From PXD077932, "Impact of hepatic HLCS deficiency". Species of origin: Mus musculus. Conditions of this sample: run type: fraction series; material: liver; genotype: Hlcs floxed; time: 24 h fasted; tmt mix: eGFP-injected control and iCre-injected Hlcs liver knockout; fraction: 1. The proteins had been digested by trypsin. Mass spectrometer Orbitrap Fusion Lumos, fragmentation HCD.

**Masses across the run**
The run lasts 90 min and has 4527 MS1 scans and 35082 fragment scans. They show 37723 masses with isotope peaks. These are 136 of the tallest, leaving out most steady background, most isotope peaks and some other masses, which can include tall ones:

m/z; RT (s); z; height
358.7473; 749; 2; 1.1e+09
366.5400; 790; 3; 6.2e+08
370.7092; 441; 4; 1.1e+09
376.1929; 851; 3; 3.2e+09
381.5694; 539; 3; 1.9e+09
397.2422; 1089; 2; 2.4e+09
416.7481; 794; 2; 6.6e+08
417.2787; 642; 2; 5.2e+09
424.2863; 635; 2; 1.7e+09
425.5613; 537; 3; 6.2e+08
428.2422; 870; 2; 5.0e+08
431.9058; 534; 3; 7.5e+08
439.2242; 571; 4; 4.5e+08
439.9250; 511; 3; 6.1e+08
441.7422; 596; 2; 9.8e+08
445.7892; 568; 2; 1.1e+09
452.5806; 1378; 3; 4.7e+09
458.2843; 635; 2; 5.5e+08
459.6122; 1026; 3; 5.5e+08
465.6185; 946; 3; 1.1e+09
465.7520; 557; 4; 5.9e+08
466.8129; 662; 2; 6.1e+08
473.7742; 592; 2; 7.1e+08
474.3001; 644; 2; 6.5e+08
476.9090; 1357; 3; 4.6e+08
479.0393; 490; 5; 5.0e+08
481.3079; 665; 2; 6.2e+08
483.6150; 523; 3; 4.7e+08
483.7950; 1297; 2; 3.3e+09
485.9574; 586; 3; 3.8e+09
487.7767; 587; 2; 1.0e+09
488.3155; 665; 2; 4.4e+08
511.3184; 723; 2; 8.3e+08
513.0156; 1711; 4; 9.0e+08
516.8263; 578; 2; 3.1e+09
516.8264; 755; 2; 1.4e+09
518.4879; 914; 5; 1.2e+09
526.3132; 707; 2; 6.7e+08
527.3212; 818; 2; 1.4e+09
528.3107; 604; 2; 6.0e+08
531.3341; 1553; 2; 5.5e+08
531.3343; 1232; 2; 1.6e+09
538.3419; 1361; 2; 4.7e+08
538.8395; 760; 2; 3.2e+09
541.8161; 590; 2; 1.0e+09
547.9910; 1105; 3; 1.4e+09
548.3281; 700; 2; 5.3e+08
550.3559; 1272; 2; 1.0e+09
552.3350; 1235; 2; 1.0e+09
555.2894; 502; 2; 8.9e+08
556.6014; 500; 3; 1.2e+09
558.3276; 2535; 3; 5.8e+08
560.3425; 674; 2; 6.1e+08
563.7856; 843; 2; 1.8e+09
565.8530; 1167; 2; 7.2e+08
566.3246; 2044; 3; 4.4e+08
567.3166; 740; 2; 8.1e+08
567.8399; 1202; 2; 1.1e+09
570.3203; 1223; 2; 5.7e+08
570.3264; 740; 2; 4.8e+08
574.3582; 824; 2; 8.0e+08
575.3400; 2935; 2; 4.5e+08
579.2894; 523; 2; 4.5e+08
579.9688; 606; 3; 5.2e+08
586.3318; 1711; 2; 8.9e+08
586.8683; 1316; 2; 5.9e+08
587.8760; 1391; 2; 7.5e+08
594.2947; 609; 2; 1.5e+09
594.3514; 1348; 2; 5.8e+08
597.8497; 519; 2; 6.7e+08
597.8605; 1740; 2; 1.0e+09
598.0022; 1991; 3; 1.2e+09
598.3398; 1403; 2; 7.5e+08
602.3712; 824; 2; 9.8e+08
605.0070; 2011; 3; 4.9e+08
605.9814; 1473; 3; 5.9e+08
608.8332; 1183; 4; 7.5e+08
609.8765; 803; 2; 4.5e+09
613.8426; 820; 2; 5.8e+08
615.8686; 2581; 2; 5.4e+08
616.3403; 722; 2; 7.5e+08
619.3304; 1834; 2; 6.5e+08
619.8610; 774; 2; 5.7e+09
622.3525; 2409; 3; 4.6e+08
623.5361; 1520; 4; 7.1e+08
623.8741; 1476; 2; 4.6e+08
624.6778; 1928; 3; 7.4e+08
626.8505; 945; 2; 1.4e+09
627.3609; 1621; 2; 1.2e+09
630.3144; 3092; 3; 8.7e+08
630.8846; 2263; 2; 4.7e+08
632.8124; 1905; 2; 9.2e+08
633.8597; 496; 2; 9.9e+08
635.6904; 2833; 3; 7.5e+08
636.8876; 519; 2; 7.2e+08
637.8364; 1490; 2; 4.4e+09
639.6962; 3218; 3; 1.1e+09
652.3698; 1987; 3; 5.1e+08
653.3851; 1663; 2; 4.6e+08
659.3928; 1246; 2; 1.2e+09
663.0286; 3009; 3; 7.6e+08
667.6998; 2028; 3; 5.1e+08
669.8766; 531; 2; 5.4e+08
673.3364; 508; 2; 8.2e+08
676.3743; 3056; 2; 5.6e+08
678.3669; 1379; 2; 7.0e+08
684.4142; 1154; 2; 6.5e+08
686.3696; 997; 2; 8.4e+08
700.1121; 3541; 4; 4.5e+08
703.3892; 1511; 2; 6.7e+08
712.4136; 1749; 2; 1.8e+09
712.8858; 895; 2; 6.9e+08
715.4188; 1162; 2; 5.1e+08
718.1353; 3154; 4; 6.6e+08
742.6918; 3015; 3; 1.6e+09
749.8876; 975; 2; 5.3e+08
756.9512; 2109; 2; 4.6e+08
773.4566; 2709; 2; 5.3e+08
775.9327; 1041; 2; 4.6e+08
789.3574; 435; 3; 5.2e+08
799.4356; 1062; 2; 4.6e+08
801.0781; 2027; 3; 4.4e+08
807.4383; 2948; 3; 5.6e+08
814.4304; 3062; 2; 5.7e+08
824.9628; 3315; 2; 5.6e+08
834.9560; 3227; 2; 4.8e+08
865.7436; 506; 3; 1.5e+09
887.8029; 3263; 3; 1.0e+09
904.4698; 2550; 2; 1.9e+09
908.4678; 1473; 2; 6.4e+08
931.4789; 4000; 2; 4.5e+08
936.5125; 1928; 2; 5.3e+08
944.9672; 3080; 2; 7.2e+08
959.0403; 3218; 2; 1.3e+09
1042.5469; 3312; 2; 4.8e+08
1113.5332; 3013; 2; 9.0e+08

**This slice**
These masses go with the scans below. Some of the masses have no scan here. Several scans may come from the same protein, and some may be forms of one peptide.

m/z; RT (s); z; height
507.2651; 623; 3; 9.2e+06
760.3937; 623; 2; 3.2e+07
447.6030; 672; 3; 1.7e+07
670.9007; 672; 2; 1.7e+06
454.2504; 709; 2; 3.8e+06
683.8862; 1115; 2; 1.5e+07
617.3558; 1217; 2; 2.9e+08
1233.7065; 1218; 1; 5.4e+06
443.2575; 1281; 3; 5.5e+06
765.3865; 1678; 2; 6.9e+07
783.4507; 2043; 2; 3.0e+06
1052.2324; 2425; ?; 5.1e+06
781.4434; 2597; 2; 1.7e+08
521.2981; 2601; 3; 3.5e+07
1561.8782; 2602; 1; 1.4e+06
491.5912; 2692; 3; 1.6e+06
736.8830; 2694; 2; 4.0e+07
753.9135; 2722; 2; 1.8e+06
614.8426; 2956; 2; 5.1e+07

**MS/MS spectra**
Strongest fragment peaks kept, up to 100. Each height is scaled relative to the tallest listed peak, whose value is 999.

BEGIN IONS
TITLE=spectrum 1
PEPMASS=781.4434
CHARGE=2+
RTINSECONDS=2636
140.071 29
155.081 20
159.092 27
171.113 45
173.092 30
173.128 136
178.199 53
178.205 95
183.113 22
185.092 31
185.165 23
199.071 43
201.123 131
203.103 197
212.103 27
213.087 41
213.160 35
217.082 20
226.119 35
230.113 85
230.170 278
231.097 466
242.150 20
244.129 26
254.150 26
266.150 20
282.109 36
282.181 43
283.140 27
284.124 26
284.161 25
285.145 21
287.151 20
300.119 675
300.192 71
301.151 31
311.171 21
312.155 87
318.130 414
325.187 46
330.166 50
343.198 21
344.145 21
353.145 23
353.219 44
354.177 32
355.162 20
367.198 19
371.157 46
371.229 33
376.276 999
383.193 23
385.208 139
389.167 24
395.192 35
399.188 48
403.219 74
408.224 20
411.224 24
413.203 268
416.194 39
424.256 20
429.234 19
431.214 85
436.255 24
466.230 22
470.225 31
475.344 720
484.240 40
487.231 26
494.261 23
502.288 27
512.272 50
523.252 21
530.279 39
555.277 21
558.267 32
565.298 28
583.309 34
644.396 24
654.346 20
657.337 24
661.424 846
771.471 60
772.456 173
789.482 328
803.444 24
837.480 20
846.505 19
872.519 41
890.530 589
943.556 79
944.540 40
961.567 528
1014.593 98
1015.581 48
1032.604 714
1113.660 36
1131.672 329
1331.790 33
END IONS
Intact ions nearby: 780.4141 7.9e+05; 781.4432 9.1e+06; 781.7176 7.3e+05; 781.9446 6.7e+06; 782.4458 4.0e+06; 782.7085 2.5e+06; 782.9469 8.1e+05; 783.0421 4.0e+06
Peak identities: 155.081 is int AT-H2O | 159.092 is imm. W | 171.113 is int VA | 173.092 is int AT | 173.128 is int SI-CO | 183.113 is int SI-H2O | 185.165 is int IV-CO | 199.071 is int ES-H2O | 201.123 is int SI | 203.103 is a2 | 212.103 is int TQ-H2O | 213.087 is b2-H2O | 213.160 is int IV | 217.082 is int ES | 226.119 is int AAT-H2O | 230.113 is int TQ | 230.170 is tag ion | 231.097 is b2 | 242.150 is int VAA | 244.129 is int AAT | 282.181 is int SIV-H2O | 283.140 is int ATQ-H2O | 300.119 is b3-H2O | 300.192 is int SIV | 301.151 is int ATQ | 312.155 is int ESI-H2O | 318.130 is b3 | 330.166 is int ESI | 343.198 is int VAAT | 371.229 is int SIVA | 376.276 is y1 | 403.219 is a4 | 413.203 is b4-H2O | 416.194 is int TQW | 429.234 is int ESIV | 431.214 is b4 | 475.344 is y2 | 487.231 is int ATQW | 502.288 is a5 | 512.272 is b5-H2O | 530.279 is b5 | 583.309 is b6-H2O | 644.396 is y3-NH3 | 654.346 is b7-H2O | 661.424 is y3 | 771.471 is y4-H2O | 772.456 is y4-NH3 | 789.482 is y4 | 872.519 is y5-H2O | 890.530 is y5 | 943.556 is y6-H2O | 944.540 is y6-NH3 | 961.567 is y6 | 1014.593 is y7-H2O | 1015.581 is y7-NH3 | 1032.604 is y7 | 1113.660 is y8-H2O | 1131.672 is y8 | 1331.790 is y10
Match: TESIVAATQWVK(+229.16)
Probability correct: 99%

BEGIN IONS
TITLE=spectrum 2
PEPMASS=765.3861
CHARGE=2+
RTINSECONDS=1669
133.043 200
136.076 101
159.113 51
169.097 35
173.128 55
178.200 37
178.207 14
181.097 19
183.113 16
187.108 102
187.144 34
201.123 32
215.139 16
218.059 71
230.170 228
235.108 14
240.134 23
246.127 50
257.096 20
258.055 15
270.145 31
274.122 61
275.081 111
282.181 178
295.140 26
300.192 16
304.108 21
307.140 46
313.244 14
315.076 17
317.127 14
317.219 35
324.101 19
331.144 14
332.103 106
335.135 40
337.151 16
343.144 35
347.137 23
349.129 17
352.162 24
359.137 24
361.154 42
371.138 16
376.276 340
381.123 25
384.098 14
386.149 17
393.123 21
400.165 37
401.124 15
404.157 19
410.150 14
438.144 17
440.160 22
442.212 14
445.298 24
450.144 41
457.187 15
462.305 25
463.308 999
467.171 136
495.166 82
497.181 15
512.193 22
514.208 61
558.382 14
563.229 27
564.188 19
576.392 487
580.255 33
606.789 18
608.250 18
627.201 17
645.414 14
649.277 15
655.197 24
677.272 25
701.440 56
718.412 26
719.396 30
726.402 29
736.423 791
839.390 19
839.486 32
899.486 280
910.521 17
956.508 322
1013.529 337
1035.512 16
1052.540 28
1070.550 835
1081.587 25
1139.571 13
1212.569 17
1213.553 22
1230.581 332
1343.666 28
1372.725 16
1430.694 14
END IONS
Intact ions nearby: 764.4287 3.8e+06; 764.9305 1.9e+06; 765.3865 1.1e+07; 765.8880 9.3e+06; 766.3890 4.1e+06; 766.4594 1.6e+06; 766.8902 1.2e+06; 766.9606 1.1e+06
Peak identities: 133.043 is imm. C(cam) | 136.076 is imm. Y | 159.113 is a2 | 169.097 is b2-H2O | 173.128 is int SL-CO | 183.113 is int SL-H2O | 187.108 is b2 | 201.123 is int SL | 218.059 is int C(+57.02)G | 230.170 is tag ion | 246.127 is int LC(+57.02)-CO | 274.122 is int LC(+57.02) | 275.081 is int C(+57.02)GG | 282.181 is b3-H2O | 300.192 is b3 | 324.101 is int YC(+57.02) | 331.144 is int LC(+57.02)G | 332.103 is int C(+57.02)GGG | 335.135 is int GGGY | 343.144 is int SLC(+57.02)-H2O | 361.154 is int SLC(+57.02) | 376.276 is y1 | 381.123 is int GYC(+57.02) | 438.144 is int GGYC(+57.02) | 442.212 is b4-H2O | 445.298 is y2-H2O | 463.308 is y2 | 558.382 is y3-H2O | 576.392 is y3 | 606.789 is y9-H2O++ | 718.412 is y4-H2O | 719.396 is y4-NH3 | 736.423 is y4 | 899.486 is y5 | 956.508 is y6 | 1013.529 is y7 | 1052.540 is y8-H2O | 1070.550 is y8 | 1212.569 is y9-H2O | 1213.553 is y9-NH3 | 1230.581 is y9 | 1343.666 is y10 | 1430.694 is y11
Match: VSLC(+57.02)GGGYC(+57.02)ISK(+229.16)
Probability correct: 99%

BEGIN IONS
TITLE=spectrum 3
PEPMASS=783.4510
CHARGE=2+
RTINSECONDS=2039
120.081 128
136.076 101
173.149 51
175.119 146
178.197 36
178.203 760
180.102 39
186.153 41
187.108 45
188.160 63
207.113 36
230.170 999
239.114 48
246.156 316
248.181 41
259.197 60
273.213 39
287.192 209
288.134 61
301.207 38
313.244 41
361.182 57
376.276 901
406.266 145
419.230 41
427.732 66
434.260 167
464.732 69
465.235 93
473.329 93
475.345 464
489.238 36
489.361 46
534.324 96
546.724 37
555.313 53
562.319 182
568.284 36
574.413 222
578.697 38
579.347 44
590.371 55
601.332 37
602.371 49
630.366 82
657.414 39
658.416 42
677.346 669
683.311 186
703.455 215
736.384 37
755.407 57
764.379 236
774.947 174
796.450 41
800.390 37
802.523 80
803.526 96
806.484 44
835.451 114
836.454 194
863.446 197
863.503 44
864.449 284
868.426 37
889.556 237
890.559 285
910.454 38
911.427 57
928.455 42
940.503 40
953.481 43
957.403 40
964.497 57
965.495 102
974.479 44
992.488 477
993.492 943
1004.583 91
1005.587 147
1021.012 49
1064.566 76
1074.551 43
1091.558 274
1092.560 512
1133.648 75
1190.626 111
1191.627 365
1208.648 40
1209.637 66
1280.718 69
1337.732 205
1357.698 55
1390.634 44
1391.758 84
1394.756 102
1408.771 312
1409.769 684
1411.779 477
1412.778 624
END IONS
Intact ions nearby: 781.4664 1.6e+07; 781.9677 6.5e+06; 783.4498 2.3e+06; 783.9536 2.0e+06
Peak identities: 120.081 is imm. F | 230.170 is tag ion | 259.197 is a1 | 287.192 is b1 | 376.276 is y1 | 406.266 is a2 | 434.260 is b2 | 475.345 is y2 | 534.324 is a3 | 562.319 is b3 | 574.413 is y3 | 677.346 is b4 | 703.455 is y4 | 736.384 is a5 | 764.379 is b5 | 802.523 is y5 | 835.451 is a6 | 863.446 is b6 | 889.556 is y6 | 964.497 is a7 | 974.479 is b7-H2O | 992.488 is b7 | 1004.583 is y7 | 1091.558 is b8 | 1190.626 is b9
Match: (+229.16)-GFQDSVEVVK(+229.16)
Probability correct: 99%

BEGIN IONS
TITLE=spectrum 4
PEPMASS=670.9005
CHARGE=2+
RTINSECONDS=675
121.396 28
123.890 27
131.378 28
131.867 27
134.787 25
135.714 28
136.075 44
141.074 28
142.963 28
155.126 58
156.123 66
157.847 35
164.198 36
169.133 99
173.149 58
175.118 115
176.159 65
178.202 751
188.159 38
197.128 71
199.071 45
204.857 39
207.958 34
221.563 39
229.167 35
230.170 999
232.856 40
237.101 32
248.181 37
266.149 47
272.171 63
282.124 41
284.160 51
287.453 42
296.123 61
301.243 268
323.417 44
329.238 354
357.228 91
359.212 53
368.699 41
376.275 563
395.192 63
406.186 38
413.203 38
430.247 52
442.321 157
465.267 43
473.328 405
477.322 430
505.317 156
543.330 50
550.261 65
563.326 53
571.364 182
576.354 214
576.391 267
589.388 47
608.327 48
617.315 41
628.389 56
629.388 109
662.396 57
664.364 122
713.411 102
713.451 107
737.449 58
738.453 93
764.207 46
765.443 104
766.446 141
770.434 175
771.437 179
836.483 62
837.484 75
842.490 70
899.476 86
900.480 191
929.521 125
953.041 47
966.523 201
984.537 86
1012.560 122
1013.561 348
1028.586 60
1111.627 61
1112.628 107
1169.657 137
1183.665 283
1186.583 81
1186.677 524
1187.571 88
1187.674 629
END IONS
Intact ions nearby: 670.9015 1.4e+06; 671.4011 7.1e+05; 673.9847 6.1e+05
Peak identities: 230.170 is tag ion | 301.243 is a1 | 329.238 is b1 | 376.275 is y1 | 442.321 is b2 | 505.317 is y2 | 571.364 is b3 | 576.354 is y3 | 628.389 is b4 | 713.411 is y4 | 737.449 is a5 | 765.443 is b5 | 770.434 is y5 | 836.483 is b6 | 899.476 is y6 | 1012.560 is y7
Match: (+229.16)-VLEGHAEK(+229.16)
Probability correct: 99%

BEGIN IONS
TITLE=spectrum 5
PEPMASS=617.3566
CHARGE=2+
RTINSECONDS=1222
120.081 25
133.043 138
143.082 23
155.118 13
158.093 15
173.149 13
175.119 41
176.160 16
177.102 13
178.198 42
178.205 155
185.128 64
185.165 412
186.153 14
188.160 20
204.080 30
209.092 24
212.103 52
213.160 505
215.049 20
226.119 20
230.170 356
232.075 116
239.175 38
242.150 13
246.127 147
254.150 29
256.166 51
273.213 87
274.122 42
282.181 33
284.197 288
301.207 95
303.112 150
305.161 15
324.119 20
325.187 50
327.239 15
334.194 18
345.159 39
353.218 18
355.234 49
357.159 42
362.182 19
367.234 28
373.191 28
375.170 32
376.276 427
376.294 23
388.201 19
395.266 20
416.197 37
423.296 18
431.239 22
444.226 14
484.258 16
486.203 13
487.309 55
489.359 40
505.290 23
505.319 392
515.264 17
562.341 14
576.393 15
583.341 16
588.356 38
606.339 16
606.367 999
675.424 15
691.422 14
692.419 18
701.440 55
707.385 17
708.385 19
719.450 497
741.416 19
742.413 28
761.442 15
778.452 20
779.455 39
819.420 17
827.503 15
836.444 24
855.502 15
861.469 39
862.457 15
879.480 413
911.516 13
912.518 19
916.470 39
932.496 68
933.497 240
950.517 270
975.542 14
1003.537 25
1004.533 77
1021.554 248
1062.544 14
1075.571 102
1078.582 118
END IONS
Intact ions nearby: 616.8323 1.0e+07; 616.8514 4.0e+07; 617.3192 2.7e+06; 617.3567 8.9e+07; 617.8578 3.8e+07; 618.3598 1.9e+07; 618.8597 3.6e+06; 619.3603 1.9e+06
Peak identities: 133.043 is imm. C(cam) | 143.082 is int AA | 185.128 is int LA | 185.165 is a2 | 204.080 is int AC(+57.02)-CO | 213.160 is b2 | 230.170 is tag ion | 232.075 is int AC(+57.02) | 246.127 is int C(+57.02)L-CO | 256.166 is int LAA | 274.122 is int C(+57.02)L | 284.197 is b3 | 303.112 is int AAC(+57.02) | 327.239 is a4 | 345.159 is int AC(+57.02)L | 355.234 is b4 | 357.159 is int C(+57.02)LT-H2O | 375.170 is int C(+57.02)LT | 376.276 is y1 | 416.197 is int LAAC(+57.02) | 431.239 is y5-H2O++ | 487.309 is y2-H2O | 505.319 is y2 | 515.264 is b5 | 588.356 is y3-H2O | 606.367 is y3 | 701.440 is y4-H2O | 719.450 is y4 | 861.469 is y5-H2O | 862.457 is y5-NH3 | 879.480 is y5 | 933.497 is y6-NH3 | 950.517 is y6 | 1003.537 is y7-H2O | 1004.533 is y7-NH3 | 1021.554 is y7
Match: VLAAC(+57.02)LTEK(+229.16)
Probability correct: 99%

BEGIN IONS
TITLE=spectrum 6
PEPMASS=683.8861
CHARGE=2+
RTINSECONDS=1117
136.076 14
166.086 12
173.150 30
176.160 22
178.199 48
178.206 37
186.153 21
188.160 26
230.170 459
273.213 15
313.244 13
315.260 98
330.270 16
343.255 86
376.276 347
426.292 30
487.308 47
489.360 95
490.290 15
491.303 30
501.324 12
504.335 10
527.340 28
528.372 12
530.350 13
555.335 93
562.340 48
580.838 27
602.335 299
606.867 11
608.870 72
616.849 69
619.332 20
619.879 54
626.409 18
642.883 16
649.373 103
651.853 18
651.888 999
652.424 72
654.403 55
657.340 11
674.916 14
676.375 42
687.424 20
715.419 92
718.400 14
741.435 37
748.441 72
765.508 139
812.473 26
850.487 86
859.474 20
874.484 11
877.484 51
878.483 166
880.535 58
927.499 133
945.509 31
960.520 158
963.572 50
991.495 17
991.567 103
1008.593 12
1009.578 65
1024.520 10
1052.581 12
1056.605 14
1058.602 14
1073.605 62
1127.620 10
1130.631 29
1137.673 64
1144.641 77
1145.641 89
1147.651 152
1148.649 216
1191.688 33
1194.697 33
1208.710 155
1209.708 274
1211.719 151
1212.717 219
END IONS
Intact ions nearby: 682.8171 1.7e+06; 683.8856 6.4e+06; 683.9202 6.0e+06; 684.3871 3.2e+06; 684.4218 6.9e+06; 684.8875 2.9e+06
Peak identities: 230.170 is tag ion | 315.260 is a1 | 343.255 is b1 | 376.276 is y1 | 426.292 is b2-CH4SO | 490.290 is b2 | 491.303 is y2 | 555.335 is b3-CH4SO | 562.340 is y3 | 619.332 is b3 | 649.373 is y4 | 651.888 is precursor-CH4SO++ | 654.403 is b4-CH4SO | 718.400 is b4 | 741.435 is b5-CH4SO | 748.441 is y5 | 812.473 is b6-CH4SO | 859.474 is y6-H2O | 877.484 is y6 | 927.499 is b7-CH4SO | 960.520 is y7-CH4SO | 991.495 is b7 | 1024.520 is y7
Match: (+229.16)-LM(+15.99)EVSADK(+229.16)
Probability correct: 90%

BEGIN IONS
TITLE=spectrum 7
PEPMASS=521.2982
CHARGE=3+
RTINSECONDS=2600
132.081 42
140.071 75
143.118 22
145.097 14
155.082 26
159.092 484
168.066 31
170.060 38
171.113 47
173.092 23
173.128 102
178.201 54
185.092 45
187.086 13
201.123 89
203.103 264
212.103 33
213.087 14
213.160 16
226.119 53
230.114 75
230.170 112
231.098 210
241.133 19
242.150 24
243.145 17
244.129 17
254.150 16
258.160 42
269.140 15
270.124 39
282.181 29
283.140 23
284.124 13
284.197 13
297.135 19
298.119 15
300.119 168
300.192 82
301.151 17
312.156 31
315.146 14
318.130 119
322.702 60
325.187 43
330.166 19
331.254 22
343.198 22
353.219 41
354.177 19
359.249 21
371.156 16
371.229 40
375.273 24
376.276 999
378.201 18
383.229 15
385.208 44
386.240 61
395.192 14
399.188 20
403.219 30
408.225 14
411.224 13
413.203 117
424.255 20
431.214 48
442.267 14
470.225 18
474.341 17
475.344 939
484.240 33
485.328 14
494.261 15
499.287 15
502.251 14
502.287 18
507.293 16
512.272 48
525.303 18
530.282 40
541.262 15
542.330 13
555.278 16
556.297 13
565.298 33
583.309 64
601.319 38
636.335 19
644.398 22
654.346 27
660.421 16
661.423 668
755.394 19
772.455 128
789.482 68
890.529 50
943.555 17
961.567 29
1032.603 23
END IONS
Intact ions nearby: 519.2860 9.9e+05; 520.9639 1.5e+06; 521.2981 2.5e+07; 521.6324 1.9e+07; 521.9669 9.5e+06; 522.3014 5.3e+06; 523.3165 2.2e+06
The same neutral mass as scan 1, in a different charge state. Recurring here: scan 1's b5, y1, y2, y3, y4, y5, y6 and y7.
Peak identities: 143.118 is int VA-CO | 145.097 is int AT-CO | 155.082 is int AT-H2O | 159.092 is imm. W | 171.113 is int VA | 173.092 is int AT | 173.128 is int SI-CO | 201.123 is int SI | 203.103 is a2 | 212.103 is int TQ-H2O | 213.087 is b2-H2O | 213.160 is int IV | 226.119 is int AAT-H2O | 230.114 is int TQ | 230.170 is tag ion | 231.098 is b2 | 242.150 is int VAA | 244.129 is int AAT | 282.181 is int SIV-H2O | 283.140 is int ATQ-H2O | 284.197 is int IVA | 300.119 is b3-H2O | 300.192 is int SIV | 301.151 is int ATQ | 312.156 is int ESI-H2O | 315.146 is int QW | 318.130 is b3 | 322.702 is y3-NH3++ | 330.166 is int ESI | 343.198 is int VAAT | 359.249 is y1-NH3 | 371.229 is int SIVA | 376.276 is y1 | 403.219 is a4 | 413.203 is b4-H2O | 431.214 is b4 | 475.344 is y2 | 502.287 is a5 | 512.272 is b5-H2O | 530.282 is b5 | 583.309 is b6-H2O | 601.319 is b6 | 644.398 is y3-NH3 | 654.346 is b7-H2O | 661.423 is y3 | 755.394 is b8-H2O | 772.455 is y4-NH3 | 789.482 is y4 | 890.529 is y5 | 943.555 is y6-H2O | 961.567 is y6 | 1032.603 is y7
Match: TESIVAATQWVK(+229.16)
Probability correct: 99%

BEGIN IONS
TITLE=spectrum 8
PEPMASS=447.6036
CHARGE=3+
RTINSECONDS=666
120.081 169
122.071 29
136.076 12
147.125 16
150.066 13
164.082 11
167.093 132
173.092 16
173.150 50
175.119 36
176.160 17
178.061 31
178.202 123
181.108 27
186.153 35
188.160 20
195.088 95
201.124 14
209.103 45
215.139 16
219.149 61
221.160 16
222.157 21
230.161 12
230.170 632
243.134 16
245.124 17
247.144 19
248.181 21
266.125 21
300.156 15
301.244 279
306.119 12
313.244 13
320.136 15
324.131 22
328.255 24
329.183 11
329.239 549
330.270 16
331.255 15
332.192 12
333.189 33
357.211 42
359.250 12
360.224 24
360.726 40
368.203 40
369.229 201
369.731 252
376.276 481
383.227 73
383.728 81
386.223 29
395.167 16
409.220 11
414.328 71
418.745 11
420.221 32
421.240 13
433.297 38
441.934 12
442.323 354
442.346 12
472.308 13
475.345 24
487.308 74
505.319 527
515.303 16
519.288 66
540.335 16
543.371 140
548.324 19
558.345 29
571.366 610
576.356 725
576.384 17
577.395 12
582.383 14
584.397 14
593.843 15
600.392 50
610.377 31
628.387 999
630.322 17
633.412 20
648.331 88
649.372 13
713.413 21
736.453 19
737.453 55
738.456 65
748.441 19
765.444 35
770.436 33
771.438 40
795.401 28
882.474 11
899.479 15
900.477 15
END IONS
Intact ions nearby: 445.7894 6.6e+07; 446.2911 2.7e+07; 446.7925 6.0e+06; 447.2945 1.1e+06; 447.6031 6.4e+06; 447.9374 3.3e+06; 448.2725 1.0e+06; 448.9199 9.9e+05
The same neutral mass as scan 4, at another charge and at about the same time. The peaks in common include that scan's b4, b5, y1, y2, y3, y4, y5 and y6.
Peak identities: 167.093 is int GH-CO | 181.108 is int HA-CO | 195.088 is int GH | 209.103 is int HA | 215.139 is int LE-CO | 230.170 is tag ion | 243.134 is int LE | 266.125 is int GHA | 300.156 is int LEG | 301.244 is a1 | 306.119 is int EGH-H2O | 324.131 is int EGH | 329.239 is b1 | 357.211 is y4++ | 359.250 is y1-NH3 | 376.276 is y1 | 383.227 is b5++ | 395.167 is int EGHA | 414.328 is a2 | 418.745 is b6++ | 442.323 is b2 | 487.308 is y2-H2O | 505.319 is y2 | 543.371 is a3 | 558.345 is y3-H2O | 571.366 is b3 | 576.356 is y3 | 600.392 is a4 | 610.377 is b4-H2O | 628.387 is b4 | 713.413 is y4 | 737.453 is a5 | 765.444 is b5 | 770.436 is y5 | 899.479 is y6 | 900.477 is y6 13C
Match: (+229.16)-VLEGHAEK(+229.16)
Probability correct: 99%

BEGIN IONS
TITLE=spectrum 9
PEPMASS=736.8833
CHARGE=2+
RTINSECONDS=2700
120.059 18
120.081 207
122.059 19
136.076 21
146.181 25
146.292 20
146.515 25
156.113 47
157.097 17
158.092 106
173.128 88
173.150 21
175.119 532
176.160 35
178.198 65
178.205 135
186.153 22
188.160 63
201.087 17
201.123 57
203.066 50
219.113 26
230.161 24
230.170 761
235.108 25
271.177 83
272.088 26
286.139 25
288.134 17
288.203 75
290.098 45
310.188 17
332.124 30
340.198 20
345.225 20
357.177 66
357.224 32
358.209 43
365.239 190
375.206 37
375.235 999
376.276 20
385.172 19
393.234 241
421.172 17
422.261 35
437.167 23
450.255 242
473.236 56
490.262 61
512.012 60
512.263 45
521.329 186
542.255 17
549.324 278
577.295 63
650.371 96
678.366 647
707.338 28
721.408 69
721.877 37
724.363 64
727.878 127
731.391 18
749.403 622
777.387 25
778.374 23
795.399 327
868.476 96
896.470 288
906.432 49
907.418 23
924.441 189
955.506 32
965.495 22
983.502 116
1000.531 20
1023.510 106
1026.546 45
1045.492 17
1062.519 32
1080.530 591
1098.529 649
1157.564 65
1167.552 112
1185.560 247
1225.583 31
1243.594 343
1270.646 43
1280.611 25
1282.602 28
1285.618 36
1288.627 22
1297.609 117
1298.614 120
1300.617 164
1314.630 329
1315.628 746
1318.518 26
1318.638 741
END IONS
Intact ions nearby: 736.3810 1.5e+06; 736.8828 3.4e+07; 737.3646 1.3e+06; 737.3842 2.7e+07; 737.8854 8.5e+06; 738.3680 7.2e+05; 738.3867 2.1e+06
Peak identities: 120.081 is imm. F | 136.076 is imm. Y | 157.097 is int GV | 158.092 is y1-NH3 | 173.128 is int SL-CO | 175.119 is y1 | 201.087 is int EA | 201.123 is int SL | 203.066 is int SD | 219.113 is int AF | 230.170 is tag ion | 235.108 is int FS | 271.177 is y2-NH3 | 272.088 is int SDS-H2O | 286.139 is int GVE | 288.203 is y2 | 290.098 is int SDS | 357.177 is int GVEA | 357.224 is y3-H2O | 358.209 is y3-NH3 | 365.239 is a1 | 375.235 is y3 | 393.234 is b1 | 421.172 is int AFSD | 422.261 is a2 | 437.167 is int FSDS | 450.255 is b2 | 473.236 is y4-NH3 | 490.262 is y4 | 512.263 is y9++ | 521.329 is a3 | 549.324 is b3 | 577.295 is y5 | 650.371 is a4 | 678.366 is b4 | 707.338 is y6-NH3 | 721.408 is a5 | 724.363 is y6 | 727.878 is precursor-H2O++ | 731.391 is b5-H2O | 749.403 is b5 | 777.387 is y7-H2O | 778.374 is y7-NH3 | 795.399 is y7 | 868.476 is a6 | 896.470 is b6 | 906.432 is y8-H2O | 907.418 is y8-NH3 | 924.441 is y8 | 955.506 is a7 | 965.495 is b7-H2O | 983.502 is b7 | 1023.510 is y9 | 1062.519 is y10-H2O | 1080.530 is y10 | 1098.529 is b8 | 1157.564 is a9 | 1167.552 is b9-H2O | 1185.560 is b9
Match: (+229.16)-YGVEAFSDSLR
Probability correct: 99%

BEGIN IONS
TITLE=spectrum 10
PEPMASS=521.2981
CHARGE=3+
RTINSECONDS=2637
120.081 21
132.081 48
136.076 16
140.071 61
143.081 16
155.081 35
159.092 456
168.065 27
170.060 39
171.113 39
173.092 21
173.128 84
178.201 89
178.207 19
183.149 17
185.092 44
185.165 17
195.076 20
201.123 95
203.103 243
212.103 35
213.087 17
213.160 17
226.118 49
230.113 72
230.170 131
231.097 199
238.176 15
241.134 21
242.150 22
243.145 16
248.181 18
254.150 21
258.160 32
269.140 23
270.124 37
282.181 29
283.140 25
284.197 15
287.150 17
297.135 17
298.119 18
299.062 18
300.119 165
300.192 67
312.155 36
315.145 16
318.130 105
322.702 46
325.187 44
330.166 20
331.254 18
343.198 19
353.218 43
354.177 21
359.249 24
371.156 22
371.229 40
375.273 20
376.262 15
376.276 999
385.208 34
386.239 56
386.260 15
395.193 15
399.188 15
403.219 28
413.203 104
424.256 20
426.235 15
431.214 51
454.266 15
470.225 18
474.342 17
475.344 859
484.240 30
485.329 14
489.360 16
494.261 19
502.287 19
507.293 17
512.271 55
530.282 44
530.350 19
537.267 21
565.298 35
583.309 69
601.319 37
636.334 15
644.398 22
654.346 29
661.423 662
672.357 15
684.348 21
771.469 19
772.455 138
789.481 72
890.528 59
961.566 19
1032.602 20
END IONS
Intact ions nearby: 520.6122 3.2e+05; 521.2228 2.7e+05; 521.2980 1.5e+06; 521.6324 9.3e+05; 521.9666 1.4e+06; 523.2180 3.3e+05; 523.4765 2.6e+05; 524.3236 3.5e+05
Same neutral mass as scan 1, at another charge and at about the same time. The peaks in common include scan 1's b5, y1, y2, y3, y4, y5, y6 and y7.
Peak identities: 143.081 is int AA | 155.081 is int AT-H2O | 159.092 is imm. W | 171.113 is int VA | 173.092 is int AT | 173.128 is int SI-CO | 185.165 is int IV-CO | 201.123 is int SI | 203.103 is a2 | 212.103 is int TQ-H2O | 213.087 is b2-H2O | 213.160 is int IV | 230.113 is int TQ | 230.170 is tag ion | 231.097 is b2 | 238.176 is y2++ | 242.150 is int VAA | 282.181 is int SIV-H2O | 284.197 is int IVA | 287.150 is int QW-CO | 300.119 is b3-H2O | 300.192 is int SIV | 312.155 is int ESI-H2O | 315.145 is int QW | 318.130 is b3 | 322.702 is y3-NH3++ | 330.166 is int ESI | 343.198 is int VAAT | 359.249 is y1-NH3 | 371.229 is int SIVA | 376.276 is y1 | 403.219 is a4 | 413.203 is b4-H2O | 431.214 is b4 | 475.344 is y2 | 502.287 is a5 | 512.271 is b5-H2O | 530.282 is b5 | 583.309 is b6-H2O | 601.319 is b6 | 644.398 is y3-NH3 | 654.346 is b7-H2O | 661.423 is y3 | 672.357 is b7 | 771.469 is y4-H2O | 772.455 is y4-NH3 | 789.481 is y4 | 890.528 is y5 | 961.566 is y6 | 1032.602 is y7
Match: TESIVAATQWVK(+229.16)
Probability correct: 99%

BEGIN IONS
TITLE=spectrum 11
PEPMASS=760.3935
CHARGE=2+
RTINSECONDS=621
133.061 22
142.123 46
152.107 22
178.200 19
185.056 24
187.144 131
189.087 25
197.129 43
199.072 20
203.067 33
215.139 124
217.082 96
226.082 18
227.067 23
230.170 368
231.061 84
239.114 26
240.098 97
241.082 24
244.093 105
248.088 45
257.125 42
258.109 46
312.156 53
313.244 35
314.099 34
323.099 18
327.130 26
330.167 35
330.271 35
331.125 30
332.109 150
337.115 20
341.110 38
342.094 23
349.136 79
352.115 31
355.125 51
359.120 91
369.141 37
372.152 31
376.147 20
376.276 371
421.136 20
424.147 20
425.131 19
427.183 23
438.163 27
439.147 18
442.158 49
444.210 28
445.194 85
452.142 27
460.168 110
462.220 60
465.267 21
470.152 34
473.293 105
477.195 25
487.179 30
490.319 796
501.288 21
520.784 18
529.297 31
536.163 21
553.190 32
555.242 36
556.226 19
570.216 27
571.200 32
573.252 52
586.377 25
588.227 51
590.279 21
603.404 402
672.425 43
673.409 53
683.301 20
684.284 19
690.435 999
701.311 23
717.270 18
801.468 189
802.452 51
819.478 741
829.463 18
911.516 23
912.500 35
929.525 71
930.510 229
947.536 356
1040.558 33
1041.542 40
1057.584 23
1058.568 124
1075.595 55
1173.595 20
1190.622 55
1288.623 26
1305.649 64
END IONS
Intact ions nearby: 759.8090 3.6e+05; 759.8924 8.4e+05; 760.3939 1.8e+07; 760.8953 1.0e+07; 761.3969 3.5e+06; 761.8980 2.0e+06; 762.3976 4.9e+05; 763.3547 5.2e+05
Peak identities: 187.144 is a2 | 189.087 is int TD-CO | 197.129 is b2-H2O | 199.072 is int TD-H2O | 203.067 is int DD-CO | 215.139 is b2 | 217.082 is int TD | 230.170 is tag ion | 231.061 is int DD | 240.098 is int QE-H2O | 244.093 is int DQ | 257.125 is int QQ | 258.109 is int QE | 312.156 is b3-H2O | 314.099 is int TDD-H2O | 330.167 is b3 | 332.109 is int TDD | 359.120 is int DDQ | 372.152 is int DQQ | 376.276 is y1 | 427.183 is b4-H2O | 444.210 is int ESLN | 445.194 is b4 | 460.168 is int TDDQ | 465.267 is y6-H2O++ | 473.293 is y2-NH3 | 487.179 is int DDQQ | 490.319 is y2 | 529.297 is y7-H2O++ | 555.242 is b5-H2O | 556.226 is b5-NH3 | 573.252 is b5 | 586.377 is y3-NH3 | 603.404 is y3 | 672.425 is y4-H2O | 673.409 is y4-NH3 | 683.301 is b6-H2O | 684.284 is b6-NH3 | 690.435 is y4 | 701.311 is b6 | 801.468 is y5-H2O | 802.452 is y5-NH3 | 819.478 is y5 | 929.525 is y6-H2O | 930.510 is y6-NH3 | 947.536 is y6 | 1057.584 is y7-H2O | 1058.568 is y7-NH3 | 1075.595 is y7 | 1173.595 is y8-NH3 | 1190.622 is y8 | 1288.623 is y9-NH3 | 1305.649 is y9
Match: ITDDQQESLNK(+229.16)
Probability correct: 99%

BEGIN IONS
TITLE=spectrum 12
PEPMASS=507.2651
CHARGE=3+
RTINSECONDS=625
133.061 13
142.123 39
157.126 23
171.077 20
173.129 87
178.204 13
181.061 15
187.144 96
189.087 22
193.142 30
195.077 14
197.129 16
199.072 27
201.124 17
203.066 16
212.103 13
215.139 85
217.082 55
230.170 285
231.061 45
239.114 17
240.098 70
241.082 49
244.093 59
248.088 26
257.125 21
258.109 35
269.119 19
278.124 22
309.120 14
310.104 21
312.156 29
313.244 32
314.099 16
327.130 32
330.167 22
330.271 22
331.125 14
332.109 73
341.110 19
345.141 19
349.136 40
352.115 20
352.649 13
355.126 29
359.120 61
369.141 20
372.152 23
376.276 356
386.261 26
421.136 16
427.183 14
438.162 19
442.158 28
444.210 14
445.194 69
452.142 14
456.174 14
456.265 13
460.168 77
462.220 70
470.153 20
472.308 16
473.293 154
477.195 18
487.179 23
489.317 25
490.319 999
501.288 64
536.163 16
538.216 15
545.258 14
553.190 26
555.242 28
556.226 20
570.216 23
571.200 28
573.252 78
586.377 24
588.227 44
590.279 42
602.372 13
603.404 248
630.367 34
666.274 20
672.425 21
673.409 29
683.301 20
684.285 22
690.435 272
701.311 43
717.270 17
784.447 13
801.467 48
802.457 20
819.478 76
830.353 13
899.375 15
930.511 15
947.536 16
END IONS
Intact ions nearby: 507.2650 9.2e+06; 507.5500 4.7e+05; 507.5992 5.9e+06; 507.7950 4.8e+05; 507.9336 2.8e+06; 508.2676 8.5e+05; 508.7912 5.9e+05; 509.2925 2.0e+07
Same neutral mass as scan 11, in a different charge state and at about the same time. Shared peaks include that scan's b5, b6, y1, y2, y3, y4, y5 and y6.
Peak identities: 173.129 is int SL-CO | 187.144 is a2 | 189.087 is int TD-CO | 197.129 is b2-H2O | 199.072 is int TD-H2O | 201.124 is int SL | 203.066 is int DD-CO | 215.139 is b2 | 217.082 is int TD | 230.170 is tag ion | 231.061 is int DD | 240.098 is int QE-H2O | 244.093 is int DQ | 257.125 is int QQ | 258.109 is int QE | 312.156 is b3-H2O | 314.099 is int TDD-H2O | 327.130 is int QES-H2O | 330.167 is b3 | 332.109 is int TDD | 345.141 is int QES | 359.120 is int DDQ | 372.152 is int DQQ | 376.276 is y1 | 427.183 is b4-H2O | 444.210 is int ESLN | 445.194 is b4 | 460.168 is int TDDQ | 472.308 is y2-H2O | 473.293 is y2-NH3 | 487.179 is int DDQQ | 490.319 is y2 | 545.258 is a5 | 555.242 is b5-H2O | 556.226 is b5-NH3 | 573.252 is b5 | 586.377 is y3-NH3 | 603.404 is y3 | 672.425 is y4-H2O | 673.409 is y4-NH3 | 683.301 is b6-H2O | 684.285 is b6-NH3 | 690.435 is y4 | 701.311 is b6 | 801.467 is y5-H2O | 802.457 is y5-NH3 | 819.478 is y5 | 830.353 is b7 | 899.375 is b8-H2O | 930.511 is y6-NH3 | 947.536 is y6
Match: ITDDQQESLNK(+229.16)
Probability correct: 99%

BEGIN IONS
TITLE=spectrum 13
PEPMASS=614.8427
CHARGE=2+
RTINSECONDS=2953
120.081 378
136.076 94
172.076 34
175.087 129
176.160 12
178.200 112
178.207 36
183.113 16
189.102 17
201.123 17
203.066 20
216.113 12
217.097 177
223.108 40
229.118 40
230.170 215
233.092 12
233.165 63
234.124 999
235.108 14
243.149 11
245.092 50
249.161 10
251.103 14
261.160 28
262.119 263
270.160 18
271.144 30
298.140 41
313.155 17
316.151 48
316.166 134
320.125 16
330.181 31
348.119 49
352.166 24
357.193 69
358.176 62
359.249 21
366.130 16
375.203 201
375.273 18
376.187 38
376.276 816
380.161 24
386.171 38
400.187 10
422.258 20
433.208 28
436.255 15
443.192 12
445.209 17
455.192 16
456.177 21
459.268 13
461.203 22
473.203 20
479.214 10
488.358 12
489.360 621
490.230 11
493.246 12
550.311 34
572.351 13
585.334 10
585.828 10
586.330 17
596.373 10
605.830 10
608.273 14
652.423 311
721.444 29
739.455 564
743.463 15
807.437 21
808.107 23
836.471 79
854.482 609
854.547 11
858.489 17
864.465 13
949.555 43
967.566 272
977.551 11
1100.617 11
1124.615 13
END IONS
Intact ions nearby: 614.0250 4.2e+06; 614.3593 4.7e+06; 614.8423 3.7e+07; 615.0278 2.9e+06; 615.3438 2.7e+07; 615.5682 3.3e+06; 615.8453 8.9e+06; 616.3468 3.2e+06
Peak identities: 120.081 is imm. F | 136.076 is imm. Y | 201.123 is int LD-CO | 203.066 is int DS | 223.108 is int SY-CO | 229.118 is int LD | 230.170 is tag ion | 233.092 is int SY-H2O | 233.165 is int FL-CO | 234.124 is a2 | 245.092 is b2-NH3 | 251.103 is int SY | 261.160 is int FL | 262.119 is b2 | 298.140 is int LDS-H2O | 316.151 is int LDS | 348.119 is int DSY-H2O | 357.193 is b3-H2O | 358.176 is b3-NH3 | 359.249 is y1-NH3 | 366.130 is int DSY | 375.203 is b3 | 376.187 is int FLD | 376.276 is y1 | 473.203 is b4-NH3 | 479.214 is int LDSY | 489.360 is y2 | 490.230 is b4 | 652.423 is y3 | 721.444 is y4-H2O | 739.455 is y4 | 836.471 is y5-H2O | 854.482 is y5 | 949.555 is y6-H2O | 967.566 is y6
Match: NFLDSYIK(+229.16)
Probability correct: 99%

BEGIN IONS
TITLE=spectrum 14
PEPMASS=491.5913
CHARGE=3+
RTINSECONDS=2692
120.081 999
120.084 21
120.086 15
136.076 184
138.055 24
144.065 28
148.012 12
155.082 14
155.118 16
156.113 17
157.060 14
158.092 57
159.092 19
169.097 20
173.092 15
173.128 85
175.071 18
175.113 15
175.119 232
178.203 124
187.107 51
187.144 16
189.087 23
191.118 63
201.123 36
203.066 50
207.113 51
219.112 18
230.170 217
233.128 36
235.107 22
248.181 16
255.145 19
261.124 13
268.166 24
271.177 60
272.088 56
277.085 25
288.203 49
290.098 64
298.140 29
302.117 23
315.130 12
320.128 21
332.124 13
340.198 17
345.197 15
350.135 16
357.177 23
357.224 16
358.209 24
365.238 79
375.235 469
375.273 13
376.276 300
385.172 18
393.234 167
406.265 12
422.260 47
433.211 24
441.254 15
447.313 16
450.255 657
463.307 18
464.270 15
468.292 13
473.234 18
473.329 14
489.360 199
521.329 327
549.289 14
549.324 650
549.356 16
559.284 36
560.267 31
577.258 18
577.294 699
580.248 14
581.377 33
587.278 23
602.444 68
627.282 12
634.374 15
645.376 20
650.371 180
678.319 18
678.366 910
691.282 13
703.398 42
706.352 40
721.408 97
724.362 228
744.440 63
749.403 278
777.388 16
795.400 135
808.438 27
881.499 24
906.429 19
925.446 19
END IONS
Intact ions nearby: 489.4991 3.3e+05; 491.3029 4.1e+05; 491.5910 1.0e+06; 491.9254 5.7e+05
The same neutral mass as scan 9, in a different charge state and at about the same time. The peaks in common include scan 9's b4, b5, y1, y2, y3, y5, y6 and y7.
Peak identities: 120.081 is imm. F | 136.076 is imm. Y | 158.092 is y1-NH3 | 173.128 is int SL-CO | 175.071 is int SD-CO | 175.119 is y1 | 191.118 is int AF-CO | 201.123 is int SL | 203.066 is int SD | 207.113 is int FS-CO | 219.112 is int AF | 230.170 is tag ion | 235.107 is int FS | 271.177 is y2-NH3 | 272.088 is int SDS-H2O | 288.203 is y2 | 290.098 is int SDS | 332.124 is int FSD-H2O | 350.135 is int FSD | 357.177 is int GVEA | 357.224 is y3-H2O | 358.209 is y3-NH3 | 365.238 is a1 | 375.235 is y3 | 393.234 is b1 | 422.260 is a2 | 450.255 is b2 | 473.234 is y4-NH3 | 521.329 is a3 | 549.324 is b3 | 559.284 is y5-H2O | 560.267 is y5-NH3 | 577.294 is y5 | 650.371 is a4 | 678.366 is b4 | 706.352 is y6-H2O | 721.408 is a5 | 724.362 is y6 | 749.403 is b5 | 777.388 is y7-H2O | 795.400 is y7 | 906.429 is y8-H2O
Match: (+229.16)-YGVEAFSDSLR
Probability correct: 99%

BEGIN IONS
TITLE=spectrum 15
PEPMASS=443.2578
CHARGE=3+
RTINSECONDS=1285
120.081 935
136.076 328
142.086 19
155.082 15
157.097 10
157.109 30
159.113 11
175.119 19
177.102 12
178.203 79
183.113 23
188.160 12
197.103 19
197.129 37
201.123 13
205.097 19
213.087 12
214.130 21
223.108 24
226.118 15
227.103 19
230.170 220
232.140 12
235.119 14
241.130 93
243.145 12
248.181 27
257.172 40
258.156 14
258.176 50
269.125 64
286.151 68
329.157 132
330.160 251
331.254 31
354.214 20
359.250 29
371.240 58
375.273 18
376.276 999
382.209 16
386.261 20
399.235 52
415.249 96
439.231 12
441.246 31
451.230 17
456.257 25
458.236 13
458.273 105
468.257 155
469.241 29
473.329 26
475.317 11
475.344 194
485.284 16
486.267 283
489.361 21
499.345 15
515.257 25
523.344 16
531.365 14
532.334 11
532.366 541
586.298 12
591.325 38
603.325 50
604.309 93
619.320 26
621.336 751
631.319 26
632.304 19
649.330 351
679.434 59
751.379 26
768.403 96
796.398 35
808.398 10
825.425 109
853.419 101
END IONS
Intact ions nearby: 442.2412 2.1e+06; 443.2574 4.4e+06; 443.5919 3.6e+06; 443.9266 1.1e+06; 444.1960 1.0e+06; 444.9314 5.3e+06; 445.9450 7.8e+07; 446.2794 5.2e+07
Peak identities: 120.081 is imm. F | 136.076 is imm. Y | 157.097 is int GV | 177.102 is int FG-CO | 183.113 is int IS-H2O | 201.123 is int IS | 205.097 is int FG | 230.170 is tag ion | 258.156 is a2 | 258.176 is y3-NH3++ | 269.125 is b2-NH3 | 286.151 is b2 | 359.250 is y1-NH3 | 371.240 is a3 | 376.276 is y1 | 382.209 is b3-NH3 | 399.235 is b3 | 458.273 is a4 | 468.257 is b4-H2O | 469.241 is b4-NH3 | 475.344 is y2 | 486.267 is b4 | 532.366 is y3 | 621.336 is a5 | 631.319 is b5-H2O | 632.304 is b5-NH3 | 649.330 is b5 | 679.434 is y4 | 768.403 is a6 | 796.398 is b6 | 825.425 is a7 | 853.419 is b7
Match: REISYFGVK(+229.16)
Probability correct: 50%
Other possibilities: RELSYFGVK(+229.16) (50%)
I/L variants: identical fragment masses.

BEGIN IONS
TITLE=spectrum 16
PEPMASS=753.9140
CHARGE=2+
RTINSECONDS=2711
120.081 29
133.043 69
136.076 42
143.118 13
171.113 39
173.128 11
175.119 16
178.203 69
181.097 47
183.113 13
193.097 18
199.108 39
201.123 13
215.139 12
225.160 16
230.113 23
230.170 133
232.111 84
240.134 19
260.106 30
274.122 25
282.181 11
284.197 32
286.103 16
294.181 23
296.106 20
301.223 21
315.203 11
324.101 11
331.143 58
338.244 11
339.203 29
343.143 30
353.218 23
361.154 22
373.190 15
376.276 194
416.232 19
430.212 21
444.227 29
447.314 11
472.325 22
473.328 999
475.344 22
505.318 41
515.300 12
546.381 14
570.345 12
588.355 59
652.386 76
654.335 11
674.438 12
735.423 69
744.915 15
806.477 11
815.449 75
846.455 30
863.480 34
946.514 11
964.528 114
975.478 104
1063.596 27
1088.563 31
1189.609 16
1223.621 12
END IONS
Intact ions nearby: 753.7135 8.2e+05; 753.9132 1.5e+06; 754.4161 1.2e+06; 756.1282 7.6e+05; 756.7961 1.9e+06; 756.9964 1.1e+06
Peak identities: 120.081 is imm. F | 133.043 is imm. C(cam) | 143.118 is a2 | 171.113 is b2 | 173.128 is int VT-CO | 183.113 is int VT-H2O | 201.123 is int VT | 230.113 is int TQ | 230.170 is tag ion | 232.111 is int C(+57.02)V-CO | 260.106 is int C(+57.02)V | 274.122 is int IC(+57.02) | 284.197 is b3 | 331.143 is int GIC(+57.02) | 343.143 is int C(+57.02)VT-H2O | 361.154 is int C(+57.02)VT | 373.190 is int IC(+57.02)V | 376.276 is y1 | 416.232 is a4 | 430.212 is int GIC(+57.02)V | 444.227 is b4 | 473.328 is y2 | 570.345 is y3-H2O | 588.355 is y3 | 735.423 is y4 | 846.455 is y5-NH3 | 863.480 is y5 | 946.514 is y6-H2O | 964.528 is y6 | 1063.596 is y7 | 1223.621 is y8
Match: LGIC(+57.02)VTQFDPK(+229.16)
Probability correct: 99%

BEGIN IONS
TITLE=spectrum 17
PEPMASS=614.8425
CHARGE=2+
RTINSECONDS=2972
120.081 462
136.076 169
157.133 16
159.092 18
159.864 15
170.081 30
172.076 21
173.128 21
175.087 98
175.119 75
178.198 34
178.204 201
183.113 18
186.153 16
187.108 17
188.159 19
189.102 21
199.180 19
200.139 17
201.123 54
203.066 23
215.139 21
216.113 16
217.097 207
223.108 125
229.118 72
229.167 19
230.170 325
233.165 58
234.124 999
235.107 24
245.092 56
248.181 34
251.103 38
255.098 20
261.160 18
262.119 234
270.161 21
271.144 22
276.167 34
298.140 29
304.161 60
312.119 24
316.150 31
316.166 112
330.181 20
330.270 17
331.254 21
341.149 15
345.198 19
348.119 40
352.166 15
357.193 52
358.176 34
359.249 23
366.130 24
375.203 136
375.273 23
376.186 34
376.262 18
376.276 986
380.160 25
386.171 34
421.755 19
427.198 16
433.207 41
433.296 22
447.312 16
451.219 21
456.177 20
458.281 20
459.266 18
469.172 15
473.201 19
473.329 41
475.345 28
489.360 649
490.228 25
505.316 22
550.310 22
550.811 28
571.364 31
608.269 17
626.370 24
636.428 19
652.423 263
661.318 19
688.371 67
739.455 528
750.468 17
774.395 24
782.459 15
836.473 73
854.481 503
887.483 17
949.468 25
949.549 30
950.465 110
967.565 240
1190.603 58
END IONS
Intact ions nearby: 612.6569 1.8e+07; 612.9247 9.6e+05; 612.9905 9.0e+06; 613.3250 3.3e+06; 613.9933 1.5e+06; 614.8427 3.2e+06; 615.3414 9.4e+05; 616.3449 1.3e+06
Same precursor as scan 13 and at about the same time. The peaks in common include that scan's b3, b4, y1, y2, y3, y4, y5 and y6.
Peak identities: 120.081 is imm. F | 136.076 is imm. Y | 201.123 is int LD-CO | 203.066 is int DS | 223.108 is int SY-CO | 229.118 is int LD | 230.170 is tag ion | 233.165 is int FL-CO | 234.124 is a2 | 245.092 is b2-NH3 | 251.103 is int SY | 261.160 is int FL | 262.119 is b2 | 298.140 is int LDS-H2O | 316.150 is int LDS | 348.119 is int DSY-H2O | 357.193 is b3-H2O | 358.176 is b3-NH3 | 359.249 is y1-NH3 | 366.130 is int DSY | 375.203 is b3 | 376.186 is int FLD | 376.276 is y1 | 473.201 is b4-NH3 | 489.360 is y2 | 490.228 is b4 | 652.423 is y3 | 739.455 is y4 | 836.473 is y5-H2O | 854.481 is y5 | 949.549 is y6-H2O | 967.565 is y6
Match: NFLDSYIK(+229.16)
Probability correct: 99%

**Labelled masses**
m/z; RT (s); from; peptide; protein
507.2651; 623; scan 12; ITDDQQESLNK(+229.16); Ssb
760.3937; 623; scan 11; ITDDQQESLNK(+229.16); Ssb
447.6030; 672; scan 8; (+229.16)-VLEGHAEK(+229.16); Ssb
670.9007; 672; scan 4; (+229.16)-VLEGHAEK(+229.16); Ssb
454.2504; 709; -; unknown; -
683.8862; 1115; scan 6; (+229.16)-LM(+15.99)EVSADK(+229.16); Ssb
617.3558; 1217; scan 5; VLAAC(+57.02)LTEK(+229.16); Rdh7 (or a close relative)
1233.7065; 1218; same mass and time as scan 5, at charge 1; VLAAC(+57.02)LTEK(+229.16); Rdh7 (or a close relative)
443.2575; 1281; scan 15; REISYFGVK(+229.16) (I or L uncertain); Rdh7 (or a close relative)
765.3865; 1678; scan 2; VSLC(+57.02)GGGYC(+57.02)ISK(+229.16); Rdh7
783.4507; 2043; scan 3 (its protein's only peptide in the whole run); (+229.16)-GFQDSVEVVK(+229.16); Kct2 (or a close relative) (rests on one peptide)
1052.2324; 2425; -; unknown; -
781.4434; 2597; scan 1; TESIVAATQWVK(+229.16); Rdh7 (or a close relative)
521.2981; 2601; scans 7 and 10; TESIVAATQWVK(+229.16); Rdh7 (or a close relative)
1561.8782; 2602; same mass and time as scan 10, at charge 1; TESIVAATQWVK(+229.16); Rdh7 (or a close relative)
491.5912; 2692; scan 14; (+229.16)-YGVEAFSDSLR; Rdh7 (or a close relative)
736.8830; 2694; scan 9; (+229.16)-YGVEAFSDSLR; Rdh7 (or a close relative)
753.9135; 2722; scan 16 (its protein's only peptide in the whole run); LGIC(+57.02)VTQFDPK(+229.16); Eefsec (rests on one peptide)
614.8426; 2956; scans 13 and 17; NFLDSYIK(+229.16); Rdh7

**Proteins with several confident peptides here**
- Scans 1, 2, 5, 7, 9, 10, 13, 14, 15 and 17: 6 peptides of Retinol dehydrogenase 7 (Rdh7, O88451). These scans cover residues 56-64, 87-98, 168-199 and 240-247 of its 316 residues. 4 of the peptides could also come from a close relative.
- Scans 4, 6, 8, 11 and 12: 3 peptides of Lupus La protein homolog (Ssb, P32067). These scans cover residues 79-86, 304-311 and 317-327 of its 415 residues.